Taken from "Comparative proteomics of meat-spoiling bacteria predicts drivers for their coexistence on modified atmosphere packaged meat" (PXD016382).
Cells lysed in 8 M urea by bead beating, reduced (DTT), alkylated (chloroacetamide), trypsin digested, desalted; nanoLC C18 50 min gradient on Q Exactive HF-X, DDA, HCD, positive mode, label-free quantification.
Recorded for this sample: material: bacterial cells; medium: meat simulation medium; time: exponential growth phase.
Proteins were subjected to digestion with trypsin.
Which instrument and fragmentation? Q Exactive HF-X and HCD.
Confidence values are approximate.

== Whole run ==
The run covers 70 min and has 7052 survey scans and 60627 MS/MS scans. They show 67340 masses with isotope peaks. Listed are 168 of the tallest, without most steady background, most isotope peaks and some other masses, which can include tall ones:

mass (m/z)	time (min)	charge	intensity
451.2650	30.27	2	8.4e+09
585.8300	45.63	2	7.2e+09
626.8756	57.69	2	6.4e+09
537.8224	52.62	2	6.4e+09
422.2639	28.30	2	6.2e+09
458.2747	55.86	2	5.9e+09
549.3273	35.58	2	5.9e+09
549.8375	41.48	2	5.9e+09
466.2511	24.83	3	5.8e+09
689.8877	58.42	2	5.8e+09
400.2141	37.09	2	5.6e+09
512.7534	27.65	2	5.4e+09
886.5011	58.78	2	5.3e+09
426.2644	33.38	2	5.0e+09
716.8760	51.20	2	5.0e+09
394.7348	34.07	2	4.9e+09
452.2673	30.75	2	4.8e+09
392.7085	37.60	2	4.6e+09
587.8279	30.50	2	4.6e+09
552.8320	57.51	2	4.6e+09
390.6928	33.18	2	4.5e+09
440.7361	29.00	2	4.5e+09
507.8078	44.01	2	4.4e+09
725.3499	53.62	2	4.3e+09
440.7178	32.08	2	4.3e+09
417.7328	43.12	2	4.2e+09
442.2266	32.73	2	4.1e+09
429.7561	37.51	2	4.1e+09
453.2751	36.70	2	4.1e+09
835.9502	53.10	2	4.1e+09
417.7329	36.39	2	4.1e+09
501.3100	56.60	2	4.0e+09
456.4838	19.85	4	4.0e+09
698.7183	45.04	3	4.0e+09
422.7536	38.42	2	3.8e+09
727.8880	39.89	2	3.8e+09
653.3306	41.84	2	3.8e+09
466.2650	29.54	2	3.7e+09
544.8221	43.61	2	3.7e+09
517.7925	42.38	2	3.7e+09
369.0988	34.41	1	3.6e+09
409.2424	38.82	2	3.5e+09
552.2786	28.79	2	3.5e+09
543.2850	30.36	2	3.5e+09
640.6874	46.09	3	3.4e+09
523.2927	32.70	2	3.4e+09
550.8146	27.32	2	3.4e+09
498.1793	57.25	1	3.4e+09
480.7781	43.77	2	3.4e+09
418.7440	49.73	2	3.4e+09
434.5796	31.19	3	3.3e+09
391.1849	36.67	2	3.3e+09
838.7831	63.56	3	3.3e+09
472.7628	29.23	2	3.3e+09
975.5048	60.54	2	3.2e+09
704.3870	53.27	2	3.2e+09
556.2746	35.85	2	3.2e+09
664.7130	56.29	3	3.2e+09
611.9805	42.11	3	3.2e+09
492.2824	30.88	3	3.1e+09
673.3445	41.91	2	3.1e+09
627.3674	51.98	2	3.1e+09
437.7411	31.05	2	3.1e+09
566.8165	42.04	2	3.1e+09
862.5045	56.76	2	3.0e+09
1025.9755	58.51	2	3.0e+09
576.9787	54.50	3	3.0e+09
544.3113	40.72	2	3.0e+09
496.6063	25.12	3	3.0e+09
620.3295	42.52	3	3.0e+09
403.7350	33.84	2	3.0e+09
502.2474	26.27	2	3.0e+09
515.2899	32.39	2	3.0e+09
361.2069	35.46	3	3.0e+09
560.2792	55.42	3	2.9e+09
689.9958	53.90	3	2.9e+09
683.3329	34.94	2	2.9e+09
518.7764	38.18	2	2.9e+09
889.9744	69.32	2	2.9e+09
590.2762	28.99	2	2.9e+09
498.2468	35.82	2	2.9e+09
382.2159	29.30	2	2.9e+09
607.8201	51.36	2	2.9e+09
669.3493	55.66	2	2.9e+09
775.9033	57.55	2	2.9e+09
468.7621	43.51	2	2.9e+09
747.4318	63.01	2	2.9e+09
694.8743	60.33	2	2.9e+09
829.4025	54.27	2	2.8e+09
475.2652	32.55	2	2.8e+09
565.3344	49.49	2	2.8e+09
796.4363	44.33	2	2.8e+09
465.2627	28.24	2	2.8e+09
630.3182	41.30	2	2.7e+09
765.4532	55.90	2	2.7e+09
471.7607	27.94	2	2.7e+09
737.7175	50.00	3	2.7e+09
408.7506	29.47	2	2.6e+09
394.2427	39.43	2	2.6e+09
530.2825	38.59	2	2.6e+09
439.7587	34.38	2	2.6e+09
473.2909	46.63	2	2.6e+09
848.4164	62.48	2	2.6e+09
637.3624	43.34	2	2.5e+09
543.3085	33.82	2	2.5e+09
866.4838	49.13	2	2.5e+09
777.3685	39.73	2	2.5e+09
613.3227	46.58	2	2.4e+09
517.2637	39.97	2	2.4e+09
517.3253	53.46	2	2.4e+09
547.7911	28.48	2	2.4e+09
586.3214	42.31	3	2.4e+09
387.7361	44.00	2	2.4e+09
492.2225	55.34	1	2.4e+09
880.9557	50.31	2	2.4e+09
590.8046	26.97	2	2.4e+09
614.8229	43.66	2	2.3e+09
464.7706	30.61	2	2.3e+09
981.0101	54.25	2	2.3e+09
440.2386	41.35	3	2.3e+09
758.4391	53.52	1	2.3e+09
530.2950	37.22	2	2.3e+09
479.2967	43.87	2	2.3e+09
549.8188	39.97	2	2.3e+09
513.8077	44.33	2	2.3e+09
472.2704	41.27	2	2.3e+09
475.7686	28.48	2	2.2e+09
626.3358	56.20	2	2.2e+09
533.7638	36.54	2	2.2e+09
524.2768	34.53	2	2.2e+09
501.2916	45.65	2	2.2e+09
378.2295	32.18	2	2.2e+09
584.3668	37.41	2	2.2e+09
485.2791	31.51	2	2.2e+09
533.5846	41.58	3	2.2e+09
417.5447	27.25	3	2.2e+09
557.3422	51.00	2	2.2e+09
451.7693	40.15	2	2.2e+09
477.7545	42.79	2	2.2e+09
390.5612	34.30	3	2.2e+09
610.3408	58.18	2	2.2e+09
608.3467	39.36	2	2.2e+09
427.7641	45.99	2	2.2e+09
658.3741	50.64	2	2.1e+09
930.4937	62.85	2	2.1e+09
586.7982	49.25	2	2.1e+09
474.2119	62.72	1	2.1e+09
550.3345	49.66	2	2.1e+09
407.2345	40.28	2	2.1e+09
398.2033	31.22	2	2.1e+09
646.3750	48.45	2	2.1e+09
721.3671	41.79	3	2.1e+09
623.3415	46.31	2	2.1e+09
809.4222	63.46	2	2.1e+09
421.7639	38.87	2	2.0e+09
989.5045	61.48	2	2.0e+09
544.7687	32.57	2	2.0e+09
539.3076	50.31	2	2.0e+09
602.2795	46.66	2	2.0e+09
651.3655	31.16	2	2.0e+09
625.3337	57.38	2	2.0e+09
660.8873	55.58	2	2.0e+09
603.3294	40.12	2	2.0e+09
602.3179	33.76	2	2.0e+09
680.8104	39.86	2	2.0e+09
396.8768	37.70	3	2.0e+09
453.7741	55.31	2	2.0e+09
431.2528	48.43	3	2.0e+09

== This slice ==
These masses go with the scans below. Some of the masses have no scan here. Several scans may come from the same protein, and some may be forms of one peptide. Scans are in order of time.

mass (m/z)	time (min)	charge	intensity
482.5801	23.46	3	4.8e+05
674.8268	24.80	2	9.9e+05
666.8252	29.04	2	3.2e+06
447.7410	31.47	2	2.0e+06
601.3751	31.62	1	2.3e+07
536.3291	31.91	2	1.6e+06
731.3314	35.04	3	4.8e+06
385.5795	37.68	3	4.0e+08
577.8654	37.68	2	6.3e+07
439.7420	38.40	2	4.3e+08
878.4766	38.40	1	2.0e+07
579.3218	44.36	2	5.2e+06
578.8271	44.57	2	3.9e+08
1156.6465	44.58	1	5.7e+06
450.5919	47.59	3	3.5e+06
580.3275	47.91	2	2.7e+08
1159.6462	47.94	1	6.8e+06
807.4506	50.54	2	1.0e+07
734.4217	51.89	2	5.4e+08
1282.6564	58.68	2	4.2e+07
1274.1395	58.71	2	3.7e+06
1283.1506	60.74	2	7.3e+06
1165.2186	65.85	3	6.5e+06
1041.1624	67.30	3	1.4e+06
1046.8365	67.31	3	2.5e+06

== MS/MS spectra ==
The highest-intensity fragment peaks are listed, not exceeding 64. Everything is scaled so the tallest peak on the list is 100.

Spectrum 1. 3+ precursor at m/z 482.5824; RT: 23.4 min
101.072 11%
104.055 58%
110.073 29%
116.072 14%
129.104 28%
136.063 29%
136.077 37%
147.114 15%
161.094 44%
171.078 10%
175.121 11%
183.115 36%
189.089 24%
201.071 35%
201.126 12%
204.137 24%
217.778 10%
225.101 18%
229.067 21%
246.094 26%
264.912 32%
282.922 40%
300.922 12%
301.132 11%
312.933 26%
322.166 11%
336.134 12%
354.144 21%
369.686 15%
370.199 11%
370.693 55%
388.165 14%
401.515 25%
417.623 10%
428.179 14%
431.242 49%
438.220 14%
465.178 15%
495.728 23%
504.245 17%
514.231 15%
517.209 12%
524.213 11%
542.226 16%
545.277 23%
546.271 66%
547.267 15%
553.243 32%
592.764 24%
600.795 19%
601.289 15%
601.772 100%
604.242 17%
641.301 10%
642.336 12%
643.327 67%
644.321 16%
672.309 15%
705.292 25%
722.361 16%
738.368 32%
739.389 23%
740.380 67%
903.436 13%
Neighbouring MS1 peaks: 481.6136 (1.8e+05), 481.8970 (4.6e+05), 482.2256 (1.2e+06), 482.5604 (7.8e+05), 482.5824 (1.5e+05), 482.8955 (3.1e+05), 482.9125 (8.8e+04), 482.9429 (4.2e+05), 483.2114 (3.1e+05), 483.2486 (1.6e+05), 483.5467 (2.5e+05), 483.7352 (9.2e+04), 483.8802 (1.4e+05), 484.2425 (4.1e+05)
What each peak is: nothing assigned
Leading candidate: no peptide assigned

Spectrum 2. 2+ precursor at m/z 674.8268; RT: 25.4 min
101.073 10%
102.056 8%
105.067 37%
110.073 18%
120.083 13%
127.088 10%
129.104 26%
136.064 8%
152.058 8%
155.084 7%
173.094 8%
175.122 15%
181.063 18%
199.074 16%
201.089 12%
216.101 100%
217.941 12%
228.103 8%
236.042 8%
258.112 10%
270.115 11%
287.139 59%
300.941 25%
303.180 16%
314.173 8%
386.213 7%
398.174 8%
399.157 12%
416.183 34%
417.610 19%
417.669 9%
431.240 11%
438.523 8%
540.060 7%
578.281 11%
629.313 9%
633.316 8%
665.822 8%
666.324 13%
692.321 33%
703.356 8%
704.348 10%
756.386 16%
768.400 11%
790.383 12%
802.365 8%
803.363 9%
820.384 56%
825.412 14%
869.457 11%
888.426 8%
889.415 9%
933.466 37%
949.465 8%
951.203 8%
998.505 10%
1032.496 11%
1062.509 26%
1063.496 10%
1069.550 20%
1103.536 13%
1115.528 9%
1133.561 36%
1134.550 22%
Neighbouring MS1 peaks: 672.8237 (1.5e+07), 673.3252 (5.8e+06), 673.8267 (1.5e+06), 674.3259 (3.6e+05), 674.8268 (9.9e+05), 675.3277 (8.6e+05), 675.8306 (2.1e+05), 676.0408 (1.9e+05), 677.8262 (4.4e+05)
What each peak is:
| m/z | ion |
|---|---|
| 101.073 | Imm-Q |
| 102.056 | Imm-E |
| 173.094 | int AE-CO |
| 175.122 | y1 |
| 199.074 | b2-NH3 |
| 201.089 | int AE |
| 216.101 | b2 |
| 270.115 | b3-NH3 |
| 287.139 | b3 |
| 303.180 | y2 |
| 314.173 | int AEI |
| 398.174 | b4-H2O |
| 399.157 | b4-NH3 |
| 416.183 | b4 |
| 431.240 | y3 |
| 578.281 | y4 |
| 665.822 | parent-H2O++ |
| 666.324 | parent-NH3++ |
| 692.321 | y5 |
| 756.386 | y6-CH4SO |
| 803.363 | y6-NH3 |
| 820.384 | y6 |
| 933.466 | y7 |
| 1062.509 | y8 |
| 1069.550 | y9-CH4SO |
| 1115.528 | y9-H2O |
| 1133.561 | y9 |
Leading candidate: SQAEIQNM(+15.99)QQR
How sure: confident, 99%
Source protein: Protein GrpE (grpE, A0AB35FX29)

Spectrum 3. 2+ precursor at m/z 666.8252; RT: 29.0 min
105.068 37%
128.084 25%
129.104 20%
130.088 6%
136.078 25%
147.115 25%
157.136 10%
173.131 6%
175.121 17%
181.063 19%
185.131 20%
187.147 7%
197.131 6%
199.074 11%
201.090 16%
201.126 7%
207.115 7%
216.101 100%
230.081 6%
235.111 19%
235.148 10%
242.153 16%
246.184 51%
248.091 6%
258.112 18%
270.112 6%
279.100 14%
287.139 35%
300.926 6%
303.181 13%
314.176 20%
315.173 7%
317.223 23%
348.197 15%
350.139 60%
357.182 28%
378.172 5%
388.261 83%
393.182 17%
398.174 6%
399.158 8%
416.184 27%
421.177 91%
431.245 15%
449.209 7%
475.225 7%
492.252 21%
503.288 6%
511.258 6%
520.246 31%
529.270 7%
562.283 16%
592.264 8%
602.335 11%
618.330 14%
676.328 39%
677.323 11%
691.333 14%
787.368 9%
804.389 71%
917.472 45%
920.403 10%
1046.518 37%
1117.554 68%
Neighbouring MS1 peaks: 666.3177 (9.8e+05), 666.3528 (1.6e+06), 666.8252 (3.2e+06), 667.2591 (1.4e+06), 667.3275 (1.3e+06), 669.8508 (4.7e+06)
Relative to scan 2, the neutral mass is about 16.00 Da lighter. Shared peaks include scan 2's b2, b3, b4, y1, y2 and y3. Moved by the same mass: scan 2's y4 to 562.283, y5 to 676.328, y6 to 804.389, y7 to 917.472, y8 to 1046.518.
What each peak is:
| m/z | ion |
|---|---|
| 175.121 | y1 |
| 199.074 | b2-NH3 |
| 216.101 | b2 |
| 270.112 | b3-NH3 |
| 287.139 | b3 |
| 303.181 | y2 |
| 314.176 | int AEI |
| 398.174 | b4-H2O |
| 399.158 | b4-NH3 |
| 416.184 | b4 |
| 431.245 | y3 |
| 511.258 | b5-H2O |
| 529.270 | b5 |
| 562.283 | y4 |
| 676.328 | y5 |
| 787.368 | y6-NH3 |
| 804.389 | y6 |
| 917.472 | y7 |
| 1046.518 | y8 |
| 1117.554 | y9 |
Leading candidate: SQAEIQNMQQR
How sure: fairly confident, 90%
Source protein: Protein GrpE (grpE, A0AB35FX29)

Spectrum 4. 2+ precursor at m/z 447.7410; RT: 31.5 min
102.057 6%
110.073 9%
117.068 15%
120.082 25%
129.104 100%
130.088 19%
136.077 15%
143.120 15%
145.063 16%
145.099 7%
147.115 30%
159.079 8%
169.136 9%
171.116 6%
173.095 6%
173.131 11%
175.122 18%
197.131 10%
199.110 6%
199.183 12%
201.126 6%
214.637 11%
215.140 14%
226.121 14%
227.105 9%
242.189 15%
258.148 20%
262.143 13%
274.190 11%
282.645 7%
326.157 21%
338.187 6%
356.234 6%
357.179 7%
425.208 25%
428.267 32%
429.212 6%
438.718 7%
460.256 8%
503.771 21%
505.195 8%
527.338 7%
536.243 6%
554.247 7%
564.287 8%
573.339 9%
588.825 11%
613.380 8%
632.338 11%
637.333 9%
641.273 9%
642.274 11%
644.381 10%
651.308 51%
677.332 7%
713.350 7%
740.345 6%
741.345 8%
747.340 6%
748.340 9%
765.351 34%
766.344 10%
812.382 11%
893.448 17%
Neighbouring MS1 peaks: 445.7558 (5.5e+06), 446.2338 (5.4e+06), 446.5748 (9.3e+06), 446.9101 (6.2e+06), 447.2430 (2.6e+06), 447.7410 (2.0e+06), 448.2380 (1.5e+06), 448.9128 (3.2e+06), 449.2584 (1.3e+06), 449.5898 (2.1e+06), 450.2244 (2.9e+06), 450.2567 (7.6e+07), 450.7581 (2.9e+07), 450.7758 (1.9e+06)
What each peak is:
| m/z | ion |
|---|---|
| 102.057 | Imm-E |
| 129.104 | y1-H2O |
| 130.088 | y1-NH3 |
| 147.115 | y1 |
| 159.079 | b2 |
| 242.189 | y2-H2O |
| 258.148 | b3 |
| 637.333 | y5 |
Leading candidate: TGVEM(+15.99)TLK
How sure: fairly confident, 90%
Source protein: Protein GrpE (grpE, A0AB35FX29)

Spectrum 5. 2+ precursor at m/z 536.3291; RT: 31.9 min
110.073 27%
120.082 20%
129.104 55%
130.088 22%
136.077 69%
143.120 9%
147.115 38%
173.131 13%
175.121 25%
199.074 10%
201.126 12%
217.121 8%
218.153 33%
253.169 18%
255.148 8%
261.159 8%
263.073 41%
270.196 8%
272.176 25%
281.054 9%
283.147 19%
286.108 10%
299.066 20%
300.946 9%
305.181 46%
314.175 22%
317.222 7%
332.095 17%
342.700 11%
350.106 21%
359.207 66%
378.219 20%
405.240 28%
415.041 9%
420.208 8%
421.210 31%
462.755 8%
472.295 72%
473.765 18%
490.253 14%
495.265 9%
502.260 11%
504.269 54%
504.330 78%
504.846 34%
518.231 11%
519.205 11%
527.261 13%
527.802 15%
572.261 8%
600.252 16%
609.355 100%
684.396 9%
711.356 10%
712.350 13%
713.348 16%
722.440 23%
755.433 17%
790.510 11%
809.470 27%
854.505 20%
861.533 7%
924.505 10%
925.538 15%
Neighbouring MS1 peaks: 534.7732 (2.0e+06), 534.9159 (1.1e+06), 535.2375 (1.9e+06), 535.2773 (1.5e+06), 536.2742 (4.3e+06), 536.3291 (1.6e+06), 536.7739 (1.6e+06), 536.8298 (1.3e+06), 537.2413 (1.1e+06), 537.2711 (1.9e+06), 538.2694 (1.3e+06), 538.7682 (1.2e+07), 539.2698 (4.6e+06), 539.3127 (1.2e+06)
What each peak is:
| m/z | ion |
|---|---|
| 129.104 | y1-H2O |
| 130.088 | y1-NH3 |
| 147.115 | y1 |
| 201.126 | y2-NH3 |
| 218.153 | y2 |
| 253.169 | b2-NH3 |
| 270.196 | b2 |
| 317.222 | y3 |
| 342.700 | b6++ |
| 378.219 | b7++ |
| 504.330 | parent-CH4SO++ |
| 684.396 | b6 |
| 755.433 | b7 |
| 854.505 | b8 |
| 925.538 | b9 |
Leading candidate: LRPAM(+15.99)VAVAK
How sure: confident, 98%
Source protein: Protein GrpE (grpE, A0AB35FX29)

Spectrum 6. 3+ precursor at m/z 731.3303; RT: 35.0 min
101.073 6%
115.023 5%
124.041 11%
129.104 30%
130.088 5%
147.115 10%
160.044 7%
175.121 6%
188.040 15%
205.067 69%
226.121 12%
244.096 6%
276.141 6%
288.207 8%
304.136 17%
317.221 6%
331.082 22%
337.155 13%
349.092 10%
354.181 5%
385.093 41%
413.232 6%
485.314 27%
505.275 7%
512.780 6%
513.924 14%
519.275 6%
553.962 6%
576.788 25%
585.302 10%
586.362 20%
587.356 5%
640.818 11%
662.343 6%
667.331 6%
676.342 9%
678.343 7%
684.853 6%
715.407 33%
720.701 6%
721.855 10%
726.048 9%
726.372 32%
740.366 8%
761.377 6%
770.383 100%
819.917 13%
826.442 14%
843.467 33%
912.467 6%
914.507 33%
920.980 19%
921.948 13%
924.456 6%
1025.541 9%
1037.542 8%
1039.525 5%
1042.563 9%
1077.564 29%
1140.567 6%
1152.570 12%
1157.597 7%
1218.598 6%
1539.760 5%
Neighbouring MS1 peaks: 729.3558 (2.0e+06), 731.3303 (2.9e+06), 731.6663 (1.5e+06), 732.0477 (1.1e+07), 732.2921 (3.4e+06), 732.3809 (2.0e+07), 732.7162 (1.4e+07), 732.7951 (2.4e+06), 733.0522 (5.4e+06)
What each peak is: nothing assigned
Leading candidate: no reliable match

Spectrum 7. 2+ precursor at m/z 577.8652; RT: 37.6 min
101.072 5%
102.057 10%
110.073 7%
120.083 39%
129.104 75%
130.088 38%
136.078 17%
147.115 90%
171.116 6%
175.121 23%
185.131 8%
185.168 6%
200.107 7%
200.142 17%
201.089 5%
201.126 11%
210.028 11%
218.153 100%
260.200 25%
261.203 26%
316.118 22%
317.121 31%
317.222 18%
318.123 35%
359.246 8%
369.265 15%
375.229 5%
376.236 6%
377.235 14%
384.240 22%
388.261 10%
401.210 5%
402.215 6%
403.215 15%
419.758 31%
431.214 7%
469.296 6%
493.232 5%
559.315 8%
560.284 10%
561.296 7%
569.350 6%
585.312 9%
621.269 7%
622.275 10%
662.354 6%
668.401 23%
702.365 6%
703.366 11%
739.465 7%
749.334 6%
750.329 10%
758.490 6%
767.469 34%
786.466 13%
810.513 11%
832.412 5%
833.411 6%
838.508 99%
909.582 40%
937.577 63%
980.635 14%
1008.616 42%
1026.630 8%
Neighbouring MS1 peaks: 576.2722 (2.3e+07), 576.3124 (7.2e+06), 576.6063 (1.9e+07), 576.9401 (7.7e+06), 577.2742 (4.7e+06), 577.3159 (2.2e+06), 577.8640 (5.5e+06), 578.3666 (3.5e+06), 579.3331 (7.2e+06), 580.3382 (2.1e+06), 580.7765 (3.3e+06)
Against scan 5, this peptide measures about 83.07 Da heavier. The peaks in common include that scan's y1, y2 and y3. Moved by the same mass, divided by the ion's charge: scan 5's b6 to 767.469 (b7 here), b6++ to 384.240 (b7++ here), b7 to 838.508 (b8 here), b7++ to 419.758 (b8++ here), b8 to 937.577 (b9 here).
What each peak is:
| m/z | ion |
|---|---|
| 129.104 | y1-H2O |
| 130.088 | y1-NH3 |
| 147.115 | y1 |
| 171.116 | int VA |
| 185.168 | a2 |
| 200.142 | y2-H2O |
| 201.126 | y2-NH3 |
| 218.153 | y2 |
| 317.222 | y3 |
| 369.265 | b3 |
| 375.229 | b7-H2O++ |
| 384.240 | b7++ |
| 388.261 | y4 |
| 419.758 | b8++ |
| 469.296 | b9++ |
| 569.350 | parent-NH3++ |
| 668.401 | b6 |
| 767.469 | b7 |
| 786.466 | y8 |
| 810.513 | a8 |
| 838.508 | b8 |
| 909.582 | a9 |
| 937.577 | b9 |
| 1008.616 | b10 |
Leading candidate: VLRPAMVAVAK
How sure: confident, 99%
Source protein: Protein GrpE (grpE, A0AB35FX29)
Probably mixed in: GRDYEQFENNDALR, charge 3, m/z 576.27; its peaks: y1 175.121, y3 359.246, b5 621.269, y6 702.365, b6 749.334

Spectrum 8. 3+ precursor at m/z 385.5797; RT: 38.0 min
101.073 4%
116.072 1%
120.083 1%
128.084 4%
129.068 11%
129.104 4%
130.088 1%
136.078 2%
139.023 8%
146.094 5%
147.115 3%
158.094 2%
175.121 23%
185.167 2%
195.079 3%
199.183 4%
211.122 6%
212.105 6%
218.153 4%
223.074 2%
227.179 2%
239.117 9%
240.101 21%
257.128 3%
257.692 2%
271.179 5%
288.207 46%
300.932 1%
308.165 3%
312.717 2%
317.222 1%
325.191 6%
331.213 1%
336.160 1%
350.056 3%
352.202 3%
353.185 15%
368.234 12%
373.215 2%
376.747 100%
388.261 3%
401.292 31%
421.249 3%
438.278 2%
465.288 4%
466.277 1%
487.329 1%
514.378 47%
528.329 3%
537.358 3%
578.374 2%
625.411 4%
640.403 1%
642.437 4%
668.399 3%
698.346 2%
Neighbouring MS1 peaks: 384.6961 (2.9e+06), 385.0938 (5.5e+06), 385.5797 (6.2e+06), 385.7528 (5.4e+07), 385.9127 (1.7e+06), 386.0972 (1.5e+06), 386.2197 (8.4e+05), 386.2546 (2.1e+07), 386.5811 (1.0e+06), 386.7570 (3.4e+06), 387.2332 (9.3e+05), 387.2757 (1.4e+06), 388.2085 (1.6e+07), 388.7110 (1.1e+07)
The same neutral mass as scan 7, in a different charge state and at about the same time. The peaks in common include scan 7's b6, y1, y2, y3 and y4.
What each peak is:
| m/z | ion |
|---|---|
| 129.104 | y1-H2O |
| 130.088 | y1-NH3 |
| 147.115 | y1 |
| 185.167 | a2 |
| 218.153 | y2 |
| 317.222 | y3 |
| 388.261 | y4 |
| 487.329 | y5 |
| 528.329 | y10++ |
| 537.358 | b5 |
| 640.403 | a6 |
| 668.399 | b6 |
Leading candidate: VLRPAMVAVAK
How sure: fairly confident, 90%
Source protein: Protein GrpE (grpE, A0AB35FX29)

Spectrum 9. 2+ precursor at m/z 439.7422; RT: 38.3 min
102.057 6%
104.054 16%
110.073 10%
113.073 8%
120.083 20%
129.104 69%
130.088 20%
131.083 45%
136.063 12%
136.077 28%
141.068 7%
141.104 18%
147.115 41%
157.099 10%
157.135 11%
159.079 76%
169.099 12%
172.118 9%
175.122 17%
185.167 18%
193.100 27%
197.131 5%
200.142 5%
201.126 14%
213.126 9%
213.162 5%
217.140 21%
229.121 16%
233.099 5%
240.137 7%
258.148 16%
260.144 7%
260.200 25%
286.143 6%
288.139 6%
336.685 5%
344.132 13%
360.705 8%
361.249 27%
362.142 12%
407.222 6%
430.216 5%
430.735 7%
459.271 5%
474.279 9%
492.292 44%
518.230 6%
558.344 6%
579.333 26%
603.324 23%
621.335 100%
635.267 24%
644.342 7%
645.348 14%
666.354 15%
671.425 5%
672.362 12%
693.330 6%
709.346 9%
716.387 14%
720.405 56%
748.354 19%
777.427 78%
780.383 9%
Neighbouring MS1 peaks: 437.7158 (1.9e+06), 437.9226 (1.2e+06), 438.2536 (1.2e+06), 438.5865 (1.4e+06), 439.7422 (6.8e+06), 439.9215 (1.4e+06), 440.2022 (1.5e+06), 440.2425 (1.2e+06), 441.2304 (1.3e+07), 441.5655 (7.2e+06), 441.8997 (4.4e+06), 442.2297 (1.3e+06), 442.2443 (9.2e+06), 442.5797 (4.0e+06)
Compared with scan 4, this peptide measures about 16.00 Da lighter. Recurring here: scan 4's b2, b3 and y1. Shifted by that mass: scan 4's y5 to 621.335.
What each peak is:
| m/z | ion |
|---|---|
| 102.057 | Imm-E |
| 104.054 | Imm-M |
| 129.104 | y1-H2O |
| 130.088 | y1-NH3 |
| 131.083 | a2 |
| 141.068 | b2-H2O |
| 147.115 | y1 |
| 157.099 | int GV |
| 159.079 | b2 |
| 201.126 | int VE-CO |
| 229.121 | int VE |
| 233.099 | int MT |
| 240.137 | b3-H2O |
| 258.148 | b3 |
| 260.200 | y2 |
| 286.143 | int GVE |
| 344.132 | int EMT-H2O |
| 360.705 | y6++ |
| 361.249 | y3 |
| 362.142 | int EMT |
| 430.735 | parent-H2O++ |
| 474.279 | y4-H2O |
| 492.292 | y4 |
| 518.230 | b5 |
| 603.324 | y5-H2O |
| 621.335 | y5 |
| 720.405 | y6 |
| 777.427 | y7 |
Leading candidate: TGVEMTLK
How sure: confident, 99%
Source protein: Protein GrpE (grpE, A0AB35FX29)

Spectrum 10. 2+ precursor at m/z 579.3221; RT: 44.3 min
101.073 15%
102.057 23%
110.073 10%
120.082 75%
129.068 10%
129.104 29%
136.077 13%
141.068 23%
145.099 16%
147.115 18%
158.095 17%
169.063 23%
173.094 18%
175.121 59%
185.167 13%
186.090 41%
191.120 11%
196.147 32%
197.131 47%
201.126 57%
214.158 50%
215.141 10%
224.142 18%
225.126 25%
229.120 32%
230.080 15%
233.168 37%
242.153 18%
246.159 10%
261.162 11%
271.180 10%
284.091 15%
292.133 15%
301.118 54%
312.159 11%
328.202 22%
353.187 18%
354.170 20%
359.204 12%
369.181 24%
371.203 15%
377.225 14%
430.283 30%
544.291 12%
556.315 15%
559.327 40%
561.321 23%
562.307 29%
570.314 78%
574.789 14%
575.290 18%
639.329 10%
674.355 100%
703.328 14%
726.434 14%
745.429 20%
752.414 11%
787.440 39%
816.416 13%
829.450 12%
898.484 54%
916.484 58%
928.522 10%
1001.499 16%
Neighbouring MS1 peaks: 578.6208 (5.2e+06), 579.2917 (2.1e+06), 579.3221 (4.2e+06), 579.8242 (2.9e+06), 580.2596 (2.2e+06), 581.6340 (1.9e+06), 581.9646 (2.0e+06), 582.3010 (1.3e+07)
What each peak is:
| m/z | ion |
|---|---|
| 101.073 | a1 |
| 102.057 | Imm-E |
| 158.095 | y1-NH3 |
| 175.121 | y1 |
| 214.158 | a2 |
| 224.142 | b2-H2O |
| 225.126 | b2-NH3 |
| 242.153 | b2 |
| 246.159 | y2 |
| 353.187 | b3-H2O |
| 354.170 | b3-NH3 |
| 430.283 | y4 |
| 559.327 | y5 |
| 570.314 | parent-H2O++ |
| 674.355 | y6 |
| 787.440 | y7 |
| 916.484 | y8 |
Leading candidate: QIELN(+0.98)EALAR
How sure: confident, 99%
Source protein: Protein GrpE (grpE, A0AB35FX29)

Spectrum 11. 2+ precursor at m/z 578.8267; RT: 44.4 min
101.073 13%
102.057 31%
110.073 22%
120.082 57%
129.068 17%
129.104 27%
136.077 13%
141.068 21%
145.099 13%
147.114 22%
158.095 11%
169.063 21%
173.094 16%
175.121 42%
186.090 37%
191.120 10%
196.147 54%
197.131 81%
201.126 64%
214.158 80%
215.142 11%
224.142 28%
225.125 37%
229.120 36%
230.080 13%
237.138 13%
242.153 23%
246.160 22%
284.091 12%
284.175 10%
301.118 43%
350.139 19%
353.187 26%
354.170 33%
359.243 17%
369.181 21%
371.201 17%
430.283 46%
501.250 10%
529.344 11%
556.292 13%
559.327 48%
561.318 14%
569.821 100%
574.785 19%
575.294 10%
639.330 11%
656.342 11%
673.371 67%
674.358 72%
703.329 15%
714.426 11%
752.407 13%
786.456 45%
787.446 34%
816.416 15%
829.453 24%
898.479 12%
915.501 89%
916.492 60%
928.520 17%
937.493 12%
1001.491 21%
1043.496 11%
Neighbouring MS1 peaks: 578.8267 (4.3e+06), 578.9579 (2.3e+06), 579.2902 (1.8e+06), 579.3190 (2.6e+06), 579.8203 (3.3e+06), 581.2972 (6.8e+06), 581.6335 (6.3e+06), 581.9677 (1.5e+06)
Relative to scan 10, this peptide measures about 0.99 Da lighter. The peaks in common include that scan's b2, y1, y2, y4 and y5. Shifted by that mass: scan 10's y6 to 673.371, y7 to 786.456, y8 to 915.501.
What each peak is:
| m/z | ion |
|---|---|
| 101.073 | a1 |
| 102.057 | Imm-E |
| 158.095 | y1-NH3 |
| 175.121 | y1 |
| 214.158 | a2 |
| 224.142 | b2-H2O |
| 225.125 | b2-NH3 |
| 242.153 | b2 |
| 246.160 | y2 |
| 353.187 | b3-H2O |
| 354.170 | b3-NH3 |
| 359.243 | y3 |
| 371.201 | b3 |
| 430.283 | y4 |
| 559.327 | y5 |
| 569.821 | parent-H2O++ |
| 656.342 | y6-NH3 |
| 673.371 | y6 |
| 786.456 | y7 |
| 898.479 | y8-NH3 |
| 915.501 | y8 |
Leading candidate: QIELNEALAR
How sure: confident, 99%
Source protein: Protein GrpE (grpE, A0AB35FX29)

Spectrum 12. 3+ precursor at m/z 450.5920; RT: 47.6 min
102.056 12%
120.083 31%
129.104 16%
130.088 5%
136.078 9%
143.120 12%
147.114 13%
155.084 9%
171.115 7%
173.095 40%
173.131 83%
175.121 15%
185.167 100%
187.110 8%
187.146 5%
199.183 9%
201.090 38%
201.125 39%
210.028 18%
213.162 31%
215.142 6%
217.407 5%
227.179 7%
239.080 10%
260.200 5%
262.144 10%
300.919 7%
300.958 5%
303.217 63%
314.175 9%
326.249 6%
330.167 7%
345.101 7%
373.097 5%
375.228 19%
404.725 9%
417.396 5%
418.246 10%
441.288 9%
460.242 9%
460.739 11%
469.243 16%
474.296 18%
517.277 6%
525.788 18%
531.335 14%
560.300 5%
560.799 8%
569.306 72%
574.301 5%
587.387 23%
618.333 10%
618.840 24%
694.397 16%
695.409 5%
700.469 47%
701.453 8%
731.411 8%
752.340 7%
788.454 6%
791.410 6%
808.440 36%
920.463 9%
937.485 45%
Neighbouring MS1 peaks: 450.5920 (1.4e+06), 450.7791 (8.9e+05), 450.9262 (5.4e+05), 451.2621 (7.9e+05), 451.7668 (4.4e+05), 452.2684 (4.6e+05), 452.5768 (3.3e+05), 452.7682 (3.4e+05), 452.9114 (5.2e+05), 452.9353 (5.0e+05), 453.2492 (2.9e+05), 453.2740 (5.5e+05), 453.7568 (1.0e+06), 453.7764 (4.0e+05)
What each peak is:
| m/z | ion |
|---|---|
| 102.056 | Imm-E |
| 136.078 | Imm-Y |
| 173.131 | int SL-CO |
| 175.121 | y1 |
| 185.167 | a2 |
| 187.110 | int VS |
| 201.125 | int SL |
| 213.162 | b2 |
| 303.217 | y2 |
| 330.167 | int SLE |
| 404.725 | y6++ |
| 418.246 | y3 |
| 460.242 | y7-H2O++ |
| 460.739 | y7-H2O++ isotope |
| 469.243 | y7++ |
| 517.277 | y8-NH3++ |
| 525.788 | y8++ |
| 531.335 | y4 |
| 560.300 | y9-H2O++ |
| 569.306 | y9++ |
| 618.840 | y10++ |
| 694.397 | y5 |
| 791.410 | y6-NH3 |
| 808.440 | y6 |
| 920.463 | y7-NH3 |
| 937.485 | y7 |
Leading candidate: IVSLENYLDKR
How sure: confident, 99%
Source protein: ABC transporter ATP-binding protein (KII88_05965, A0AB35FZJ2)
Probably mixed in: AELLVLDK, charge 2, m/z 450.78; its peaks: y1 147.114, b2 201.090, y2 262.144, b3 314.175, y3 375.228, y4 474.296, y5 587.387, y6 700.469

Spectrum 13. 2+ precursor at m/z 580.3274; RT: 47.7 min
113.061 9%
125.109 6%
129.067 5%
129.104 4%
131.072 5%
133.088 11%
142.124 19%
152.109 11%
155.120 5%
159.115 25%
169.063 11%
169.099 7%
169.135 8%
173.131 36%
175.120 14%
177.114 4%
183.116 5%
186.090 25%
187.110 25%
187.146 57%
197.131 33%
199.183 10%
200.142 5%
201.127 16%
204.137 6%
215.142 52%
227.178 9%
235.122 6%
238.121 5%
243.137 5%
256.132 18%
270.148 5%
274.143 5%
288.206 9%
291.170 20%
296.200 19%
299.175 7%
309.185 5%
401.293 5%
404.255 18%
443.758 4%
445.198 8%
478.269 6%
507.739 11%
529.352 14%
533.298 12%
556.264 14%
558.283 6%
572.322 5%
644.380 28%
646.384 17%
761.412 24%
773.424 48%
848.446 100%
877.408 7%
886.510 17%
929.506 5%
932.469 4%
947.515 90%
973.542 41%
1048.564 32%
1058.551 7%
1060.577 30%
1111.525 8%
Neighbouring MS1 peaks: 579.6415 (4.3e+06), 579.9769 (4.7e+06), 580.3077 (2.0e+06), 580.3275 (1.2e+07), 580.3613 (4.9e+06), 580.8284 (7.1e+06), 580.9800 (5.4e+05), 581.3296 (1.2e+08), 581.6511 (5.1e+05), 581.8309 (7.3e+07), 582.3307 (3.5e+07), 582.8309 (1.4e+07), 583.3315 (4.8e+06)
What each peak is:
| m/z | ion |
|---|---|
| 159.115 | a2 |
| 169.099 | b2-H2O |
| 175.120 | y1 |
| 187.110 | b2 |
| 256.132 | b3-H2O |
| 274.143 | b3 |
| 288.206 | y2 |
| 401.293 | y3 |
| 443.758 | y7++ |
| 445.198 | int SLED |
| 478.269 | y8-H2O++ |
| 529.352 | y4 |
| 644.380 | y5 |
| 773.424 | y6 |
| 886.510 | y7 |
| 973.542 | y8 |
| 1060.577 | y9 |
Leading candidate: VSSLEDQLLR
How sure: confident, 99%
Source protein: Protein GrpE (grpE, A0AB35FX29)

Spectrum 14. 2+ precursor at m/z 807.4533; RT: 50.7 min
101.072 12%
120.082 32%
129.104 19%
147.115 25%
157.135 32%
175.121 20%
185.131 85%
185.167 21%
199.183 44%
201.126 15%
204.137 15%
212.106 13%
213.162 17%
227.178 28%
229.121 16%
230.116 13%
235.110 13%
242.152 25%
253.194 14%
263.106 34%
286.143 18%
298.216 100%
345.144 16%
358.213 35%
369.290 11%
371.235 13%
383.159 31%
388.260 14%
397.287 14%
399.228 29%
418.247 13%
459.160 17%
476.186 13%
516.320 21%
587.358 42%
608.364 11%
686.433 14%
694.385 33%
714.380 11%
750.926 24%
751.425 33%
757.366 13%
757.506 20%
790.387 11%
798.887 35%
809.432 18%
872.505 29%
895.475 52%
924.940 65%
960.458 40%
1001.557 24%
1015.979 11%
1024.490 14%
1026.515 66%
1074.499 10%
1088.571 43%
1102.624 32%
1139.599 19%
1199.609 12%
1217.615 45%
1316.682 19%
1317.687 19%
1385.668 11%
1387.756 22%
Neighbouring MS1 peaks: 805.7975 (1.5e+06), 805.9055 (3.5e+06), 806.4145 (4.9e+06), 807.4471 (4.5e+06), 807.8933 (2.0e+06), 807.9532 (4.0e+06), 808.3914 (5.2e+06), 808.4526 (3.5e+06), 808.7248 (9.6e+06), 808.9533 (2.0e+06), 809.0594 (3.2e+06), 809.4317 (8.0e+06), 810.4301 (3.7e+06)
What each peak is:
| m/z | ion |
|---|---|
| 101.072 | Imm-Q |
| 129.104 | y1-H2O |
| 147.115 | y1 |
| 157.135 | a2 |
| 185.131 | b2 |
| 242.152 | int AVA |
| 286.143 | int DAV |
| 298.216 | b3 |
| 369.290 | a4 |
| 371.235 | y3-NH3 |
| 388.260 | y3 |
| 397.287 | b4 |
| 516.320 | y4 |
| 587.358 | y5 |
| 686.433 | y6 |
| 1088.571 | y10 |
| 1199.609 | y11-H2O |
| 1217.615 | y11 |
| 1316.682 | y12 |
| 1317.687 | y12 isotope |
Leading candidate: ALLVESEDAVAQQIK
How sure: confident, 99%
Source protein: Protein GrpE (grpE, A0AB35FX29)
Probably mixed in: QTDMIMGSYGIGVSR, charge 2, m/z 807.90; its peaks: y1 175.121, b2 230.116, b3 345.144, y4 418.247, b4 476.186, y9 895.475, y10 1026.515, y11 1139.599, y13 1385.668

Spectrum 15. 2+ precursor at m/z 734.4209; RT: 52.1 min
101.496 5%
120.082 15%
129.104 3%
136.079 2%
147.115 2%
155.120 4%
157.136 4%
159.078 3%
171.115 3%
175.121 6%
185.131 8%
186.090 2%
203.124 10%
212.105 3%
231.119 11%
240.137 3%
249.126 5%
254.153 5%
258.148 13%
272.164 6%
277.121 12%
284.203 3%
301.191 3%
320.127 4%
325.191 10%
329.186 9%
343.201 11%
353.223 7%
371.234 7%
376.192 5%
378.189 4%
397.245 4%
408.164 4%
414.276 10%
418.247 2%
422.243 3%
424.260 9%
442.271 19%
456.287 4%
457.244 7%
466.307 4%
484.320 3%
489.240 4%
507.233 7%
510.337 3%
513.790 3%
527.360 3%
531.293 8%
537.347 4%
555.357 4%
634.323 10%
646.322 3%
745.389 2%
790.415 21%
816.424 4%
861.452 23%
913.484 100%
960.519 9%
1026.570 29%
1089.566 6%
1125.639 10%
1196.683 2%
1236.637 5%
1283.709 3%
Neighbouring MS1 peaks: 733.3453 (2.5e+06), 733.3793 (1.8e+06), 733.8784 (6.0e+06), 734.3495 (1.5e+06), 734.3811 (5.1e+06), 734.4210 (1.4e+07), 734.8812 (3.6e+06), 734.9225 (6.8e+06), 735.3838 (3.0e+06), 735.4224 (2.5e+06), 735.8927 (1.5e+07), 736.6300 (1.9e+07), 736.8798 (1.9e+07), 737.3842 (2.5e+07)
What each peak is:
| m/z | ion |
|---|---|
| 157.136 | a2 |
| 159.078 | int AS |
| 171.115 | int AV |
| 175.121 | y1 |
| 185.131 | b2 |
| 240.137 | int SAV-H2O |
| 254.153 | b3-H2O |
| 258.148 | int SAV |
| 272.164 | b3 |
| 325.191 | b4-H2O |
| 329.186 | int ASAV |
| 343.201 | b4 |
| 371.234 | int SAVL |
| 414.276 | a5 |
| 424.260 | b5-H2O |
| 442.271 | b5 |
| 457.244 | y8++ |
| 513.790 | y9++ |
| 527.360 | a6 |
| 531.293 | y4 |
| 537.347 | b6-H2O |
| 555.357 | b6 |
| 646.322 | y5 |
| 745.389 | y6 |
| 816.424 | y7 |
| 913.484 | y8 |
| 1026.570 | y9 |
| 1125.639 | y10 |
| 1196.683 | y11 |
| 1283.709 | y12 |
Leading candidate: LASAVLPAVDNLER
How sure: confident, 99%
Source protein: Protein GrpE (grpE, A0AB35FX29)
Probably mixed in: VMFEVAGVSEATAR, charge 2, m/z 733.88; its peaks: b2 231.119, b3 378.189, y4 418.247, b4 507.233, y6 634.323, y8 790.415, y9 861.452, y10 960.519, y11 1089.566, y12 1236.637

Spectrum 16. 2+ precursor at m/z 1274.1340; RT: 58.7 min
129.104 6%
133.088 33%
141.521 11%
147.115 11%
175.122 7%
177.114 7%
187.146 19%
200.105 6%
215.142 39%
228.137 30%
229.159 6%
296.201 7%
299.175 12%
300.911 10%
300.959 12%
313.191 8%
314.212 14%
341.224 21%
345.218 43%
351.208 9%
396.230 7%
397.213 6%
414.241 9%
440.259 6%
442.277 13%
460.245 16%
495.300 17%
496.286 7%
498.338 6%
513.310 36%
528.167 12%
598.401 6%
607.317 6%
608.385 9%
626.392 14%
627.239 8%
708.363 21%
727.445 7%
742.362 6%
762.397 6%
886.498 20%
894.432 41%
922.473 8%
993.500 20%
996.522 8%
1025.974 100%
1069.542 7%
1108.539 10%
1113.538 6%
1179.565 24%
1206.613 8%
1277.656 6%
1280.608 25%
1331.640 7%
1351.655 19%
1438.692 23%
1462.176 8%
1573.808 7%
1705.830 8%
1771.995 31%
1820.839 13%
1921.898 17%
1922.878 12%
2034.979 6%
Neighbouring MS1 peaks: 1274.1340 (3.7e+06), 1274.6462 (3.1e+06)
What each peak is:
| m/z | ion |
|---|---|
| 129.104 | y1-H2O |
| 147.115 | y1 |
| 187.146 | a2 |
| 200.105 | int QA |
| 215.142 | b2 |
| 228.137 | int VQ |
| 296.201 | b3-H2O |
| 299.175 | int VQA |
| 313.191 | int QAL |
| 314.212 | b3 |
| 341.224 | int LVQ |
| 345.218 | y3 |
| 414.241 | int QALT |
| 442.277 | b4 |
| 460.245 | y4 |
| 495.300 | b5-H2O |
| 496.286 | b5-NH3 |
| 513.310 | b5 |
| 598.401 | a6 |
| 607.317 | y5 |
| 608.385 | b6-H2O |
| 626.392 | b6 |
| 708.363 | y6 |
| 727.445 | b7 |
| 894.432 | y8 |
| 922.473 | b9-NH3 |
| 993.500 | y9 |
| 996.522 | b10 |
| 1108.539 | y22-H2O++ |
| 1179.565 | y11 |
| 1280.608 | y12 |
| 1351.655 | y13 |
| 1438.692 | y14 |
| 1705.830 | y17 |
| 1820.839 | y18 |
| 1921.898 | y19 |
| 2034.979 | y20 |
Leading candidate: TLVQALTDN(-17.03)GISATGEVGETFDPTK
How sure: tentative, 40%
Source protein: Protein GrpE (grpE, A0AB35FX29), if the peptide is right

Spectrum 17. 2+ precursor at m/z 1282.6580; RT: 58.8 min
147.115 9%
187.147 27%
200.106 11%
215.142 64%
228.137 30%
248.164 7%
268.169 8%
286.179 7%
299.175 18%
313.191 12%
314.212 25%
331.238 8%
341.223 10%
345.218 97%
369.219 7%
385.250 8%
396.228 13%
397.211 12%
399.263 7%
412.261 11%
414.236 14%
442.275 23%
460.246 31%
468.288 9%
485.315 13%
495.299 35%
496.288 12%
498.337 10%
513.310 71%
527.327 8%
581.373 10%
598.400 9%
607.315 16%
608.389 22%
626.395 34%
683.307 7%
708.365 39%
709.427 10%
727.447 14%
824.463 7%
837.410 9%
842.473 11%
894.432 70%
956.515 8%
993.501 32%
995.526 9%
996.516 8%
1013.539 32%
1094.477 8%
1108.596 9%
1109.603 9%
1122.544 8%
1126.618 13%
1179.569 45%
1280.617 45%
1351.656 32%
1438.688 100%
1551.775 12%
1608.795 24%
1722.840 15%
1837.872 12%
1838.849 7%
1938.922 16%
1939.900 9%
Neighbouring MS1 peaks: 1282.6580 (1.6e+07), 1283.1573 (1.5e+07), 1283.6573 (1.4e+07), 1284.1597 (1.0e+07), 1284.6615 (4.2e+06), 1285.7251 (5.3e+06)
What each peak is:
| m/z | ion |
|---|---|
| 147.115 | y1 |
| 187.147 | a2 |
| 200.106 | int QA |
| 215.142 | b2 |
| 228.137 | int VQ |
| 248.164 | y2 |
| 268.169 | int ALT-H2O |
| 286.179 | int ALT |
| 299.175 | int VQA |
| 313.191 | int QAL |
| 314.212 | b3 |
| 341.223 | int LVQ |
| 345.218 | y3 |
| 412.261 | int LVQA |
| 442.275 | b4 |
| 460.246 | y4 |
| 485.315 | a5 |
| 495.299 | b5-H2O |
| 513.310 | b5 |
| 598.400 | a6 |
| 607.315 | y5 |
| 608.389 | b6-H2O |
| 626.395 | b6 |
| 708.365 | y6 |
| 709.427 | b7-H2O |
| 727.447 | b7 |
| 824.463 | b8-H2O |
| 837.410 | y7 |
| 842.473 | b8 |
| 894.432 | y8 |
| 956.515 | b9 |
| 993.501 | y9 |
| 995.526 | b10-H2O |
| 996.516 | b10-NH3 |
| 1013.539 | b10 |
| 1109.603 | b11-NH3 |
| 1122.544 | y10 |
| 1126.618 | b11 |
| 1179.569 | y11 |
| 1280.617 | y12 |
| 1351.656 | y13 |
| 1438.688 | y14 |
| 1551.775 | y15 |
| 1608.795 | y16 |
| 1722.840 | y17 |
| 1837.872 | y18 |
| 1938.922 | y19 |
Leading candidate: TLVQALTDNGISATGEVGETFDPTK
How sure: confident, 99%
Source protein: Protein GrpE (grpE, A0AB35FX29)

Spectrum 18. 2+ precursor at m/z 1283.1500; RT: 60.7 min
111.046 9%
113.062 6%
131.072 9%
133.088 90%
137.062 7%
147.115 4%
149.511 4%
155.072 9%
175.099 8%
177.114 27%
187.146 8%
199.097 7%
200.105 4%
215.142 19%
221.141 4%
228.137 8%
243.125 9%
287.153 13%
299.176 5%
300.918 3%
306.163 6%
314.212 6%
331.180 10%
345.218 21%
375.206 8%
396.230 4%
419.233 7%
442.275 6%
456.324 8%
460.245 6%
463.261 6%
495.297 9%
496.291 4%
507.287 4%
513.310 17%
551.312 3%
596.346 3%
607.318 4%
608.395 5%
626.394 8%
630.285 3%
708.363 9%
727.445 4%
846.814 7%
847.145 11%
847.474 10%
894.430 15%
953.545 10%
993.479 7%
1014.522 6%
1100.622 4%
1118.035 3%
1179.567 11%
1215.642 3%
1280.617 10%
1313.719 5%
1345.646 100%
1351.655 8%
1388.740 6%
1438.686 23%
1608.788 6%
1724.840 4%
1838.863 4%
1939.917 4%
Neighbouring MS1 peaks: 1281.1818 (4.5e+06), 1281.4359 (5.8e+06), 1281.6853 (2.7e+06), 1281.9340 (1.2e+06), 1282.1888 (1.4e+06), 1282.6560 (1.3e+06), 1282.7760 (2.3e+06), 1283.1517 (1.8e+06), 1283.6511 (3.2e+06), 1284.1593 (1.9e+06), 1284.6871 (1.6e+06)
Against scan 17, the neutral mass is about 0.98 Da heavier. Shared peaks include that scan's y5, y6, y8, y11, y12, y13, y14 and y16. Shifted by that mass: scan 17's b10 to 1014.522, y18 to 1838.863, y19 to 1939.917.
What each peak is:
| m/z | ion |
|---|---|
| 147.115 | y1 |
| 187.146 | a2 |
| 215.142 | b2 |
| 299.176 | int VQA |
| 314.212 | b3 |
| 345.218 | y3 |
| 442.275 | b4 |
| 460.245 | y4 |
| 495.297 | b5-H2O |
| 513.310 | b5 |
| 607.318 | y5 |
| 626.394 | b6 |
| 708.363 | y6 |
| 727.445 | b7 |
| 894.430 | y8 |
| 1014.522 | b10 |
| 1118.035 | y22-NH3++ |
| 1179.567 | y11 |
| 1280.617 | y12 |
| 1351.655 | y13 |
| 1438.686 | y14 |
| 1608.788 | y16 |
| 1838.863 | y18 |
| 1939.917 | y19 |
Leading candidate: TLVQALTDN(+0.98)GISATGEVGETFDPTK
How sure: fairly confident, 95%
Source protein: Protein GrpE (grpE, A0AB35FX29)

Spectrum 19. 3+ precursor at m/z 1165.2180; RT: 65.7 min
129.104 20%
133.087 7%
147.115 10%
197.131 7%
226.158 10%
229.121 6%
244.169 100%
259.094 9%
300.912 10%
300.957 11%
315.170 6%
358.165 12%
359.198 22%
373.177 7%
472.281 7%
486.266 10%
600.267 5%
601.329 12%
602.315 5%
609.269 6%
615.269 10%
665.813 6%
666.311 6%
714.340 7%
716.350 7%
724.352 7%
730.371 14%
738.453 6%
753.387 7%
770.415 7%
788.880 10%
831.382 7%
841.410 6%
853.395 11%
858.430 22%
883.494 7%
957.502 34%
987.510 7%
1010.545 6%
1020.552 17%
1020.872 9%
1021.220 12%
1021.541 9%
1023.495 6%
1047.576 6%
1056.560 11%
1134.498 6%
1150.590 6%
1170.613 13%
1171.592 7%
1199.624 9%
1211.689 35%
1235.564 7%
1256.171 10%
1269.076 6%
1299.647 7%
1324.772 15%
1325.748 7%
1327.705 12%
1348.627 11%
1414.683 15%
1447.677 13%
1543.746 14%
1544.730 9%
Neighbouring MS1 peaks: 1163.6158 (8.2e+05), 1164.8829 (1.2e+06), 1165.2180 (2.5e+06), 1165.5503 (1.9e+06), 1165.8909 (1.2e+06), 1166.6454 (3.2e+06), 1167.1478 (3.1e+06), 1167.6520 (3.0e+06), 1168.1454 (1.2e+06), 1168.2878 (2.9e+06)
What each peak is:
| m/z | ion |
|---|---|
| 129.104 | y1-H2O |
| 147.115 | y1 |
| 226.158 | y2-H2O |
| 229.121 | int VE |
| 244.169 | y2 |
| 259.094 | int EE |
| 358.165 | int VEE |
| 359.198 | y3 |
| 373.177 | b3 |
| 472.281 | y4 |
| 486.266 | b4 |
| 601.329 | y5 |
| 609.269 | b11-H2O++ |
| 665.813 | b12-H2O++ |
| 666.311 | b12-NH3++ |
| 716.350 | b6 |
| 724.352 | b13++ |
| 730.371 | y6 |
| 788.880 | b14++ |
| 831.382 | b7 |
| 841.410 | y7-NH3 |
| 853.395 | b15++ |
| 858.430 | y7 |
| 957.502 | y8 |
| 1056.560 | y9 |
| 1134.498 | b10 |
| 1170.613 | y10 |
| 1299.647 | y11 |
| 1348.627 | b12 |
| 1414.683 | y12 |
| 1447.677 | b13 |
| 1543.746 | y13 |
Leading candidate: DEKITEDSDTTLVEEMIEDENVVQEEIDPK via the M+1 peak
How sure: confident, 99%
Source protein: Protein GrpE (grpE, A0AB35FX29)

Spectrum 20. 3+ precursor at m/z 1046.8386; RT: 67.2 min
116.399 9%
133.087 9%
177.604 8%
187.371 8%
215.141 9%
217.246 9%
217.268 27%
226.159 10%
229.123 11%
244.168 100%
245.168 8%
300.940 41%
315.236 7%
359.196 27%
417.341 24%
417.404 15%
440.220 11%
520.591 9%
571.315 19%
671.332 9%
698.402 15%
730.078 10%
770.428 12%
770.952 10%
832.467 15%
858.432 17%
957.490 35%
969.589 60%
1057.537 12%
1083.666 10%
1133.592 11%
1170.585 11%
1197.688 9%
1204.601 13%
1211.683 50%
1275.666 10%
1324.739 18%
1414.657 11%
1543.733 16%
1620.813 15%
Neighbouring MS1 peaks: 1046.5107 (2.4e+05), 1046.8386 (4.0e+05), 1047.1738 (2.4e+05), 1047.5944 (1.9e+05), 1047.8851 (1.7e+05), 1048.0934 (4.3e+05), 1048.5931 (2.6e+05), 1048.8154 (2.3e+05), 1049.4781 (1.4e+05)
What each peak is:
| m/z | ion |
|---|---|
| 215.141 | b2 |
| 226.159 | y2-H2O |
| 244.168 | y2 |
| 359.196 | y3 |
| 858.432 | y7 |
| 957.490 | y8 |
| 1543.733 | y13 |
Leading candidate: ITEDSDTTLVEEM(+15.99)IEDENVVQEEIDPK via the M+2 peak
How sure: fairly confident, 90%
Source protein: Protein GrpE (grpE, A0AB35FX29)

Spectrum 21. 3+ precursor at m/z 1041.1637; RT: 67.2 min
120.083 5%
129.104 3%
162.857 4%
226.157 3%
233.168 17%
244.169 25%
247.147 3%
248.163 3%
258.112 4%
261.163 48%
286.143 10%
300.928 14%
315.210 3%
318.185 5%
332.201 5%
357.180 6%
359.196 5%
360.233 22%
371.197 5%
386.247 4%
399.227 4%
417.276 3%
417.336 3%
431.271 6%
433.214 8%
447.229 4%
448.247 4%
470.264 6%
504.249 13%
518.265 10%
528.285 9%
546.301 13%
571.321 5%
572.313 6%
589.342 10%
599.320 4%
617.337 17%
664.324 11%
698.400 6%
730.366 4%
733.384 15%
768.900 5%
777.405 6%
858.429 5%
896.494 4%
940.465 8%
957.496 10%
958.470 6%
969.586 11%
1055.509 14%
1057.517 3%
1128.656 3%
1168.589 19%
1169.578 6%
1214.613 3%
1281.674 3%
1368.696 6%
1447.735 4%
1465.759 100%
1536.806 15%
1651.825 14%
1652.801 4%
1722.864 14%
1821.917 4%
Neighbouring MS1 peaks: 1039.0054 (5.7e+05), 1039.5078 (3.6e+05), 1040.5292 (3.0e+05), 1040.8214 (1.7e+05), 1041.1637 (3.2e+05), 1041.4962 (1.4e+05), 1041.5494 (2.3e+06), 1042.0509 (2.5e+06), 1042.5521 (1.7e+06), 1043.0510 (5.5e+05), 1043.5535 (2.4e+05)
What each peak is:
| m/z | ion |
|---|---|
| 129.104 | y1-H2O |
| 226.157 | y2-H2O |
| 244.169 | y2 |
| 359.196 | y3 |
| 730.366 | y6 |
| 858.429 | y7 |
| 940.465 | y8-NH3 |
| 957.496 | y8 |
| 1057.517 | b10-H2O |
Leading candidate: ITEDSDTTLVEEMIEDENVVQEEIDPK via the M+1 peak
How sure: tentative, 60%
Source protein: Protein GrpE (grpE, A0AB35FX29), if the peptide is right

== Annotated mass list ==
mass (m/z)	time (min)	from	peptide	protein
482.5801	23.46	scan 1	unassigned	-
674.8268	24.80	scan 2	SQAEIQNM(+15.99)QQR	grpE
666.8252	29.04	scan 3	SQAEIQNMQQR	grpE
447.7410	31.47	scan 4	TGVEM(+15.99)TLK	grpE
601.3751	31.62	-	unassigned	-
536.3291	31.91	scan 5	LRPAM(+15.99)VAVAK	grpE
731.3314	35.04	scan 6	unassigned	-
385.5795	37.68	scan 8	VLRPAMVAVAK	grpE
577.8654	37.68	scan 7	VLRPAMVAVAK	grpE
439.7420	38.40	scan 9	TGVEMTLK	grpE
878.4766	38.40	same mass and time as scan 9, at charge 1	TGVEMTLK	grpE
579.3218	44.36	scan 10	QIELN(+0.98)EALAR	grpE
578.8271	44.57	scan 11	QIELNEALAR	grpE
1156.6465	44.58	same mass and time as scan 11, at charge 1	QIELNEALAR	grpE
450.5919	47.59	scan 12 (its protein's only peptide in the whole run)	IVSLENYLDKR	ABC transporter ATP-binding protein (A0AB35FZJ2) (rests on one peptide)
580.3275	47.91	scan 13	VSSLEDQLLR	grpE
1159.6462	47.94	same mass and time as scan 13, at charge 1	VSSLEDQLLR	grpE
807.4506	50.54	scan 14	ALLVESEDAVAQQIK	grpE
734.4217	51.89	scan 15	LASAVLPAVDNLER	grpE
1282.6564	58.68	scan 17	TLVQALTDNGISATGEVGETFDPTK	grpE
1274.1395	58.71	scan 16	TLVQALTDN(-17.03)GISATGEVGETFDPTK (only a guess)	grpE, if the peptide is right
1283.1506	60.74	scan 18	TLVQALTDN(+0.98)GISATGEVGETFDPTK	grpE
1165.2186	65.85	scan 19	DEKITEDSDTTLVEEMIEDENVVQEEIDPK via the M+1 peak	grpE
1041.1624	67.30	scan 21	ITEDSDTTLVEEMIEDENVVQEEIDPK via the M+1 peak (uncertain)	grpE, if the peptide is right
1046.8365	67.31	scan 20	ITEDSDTTLVEEM(+15.99)IEDENVVQEEIDPK via the M+2 peak	grpE

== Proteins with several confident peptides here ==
- Scans 2, 3, 4, 5, 7, 8, 9, 10, 11, 13, 14, 15, 17, 18, 19 and 20: 11 peptides of Protein GrpE (grpE, A0AB35FX29). These scans cover residues 11-71, 87-148 and 179-189 of its 189 residues. Scans 16 and 21 may belong here too.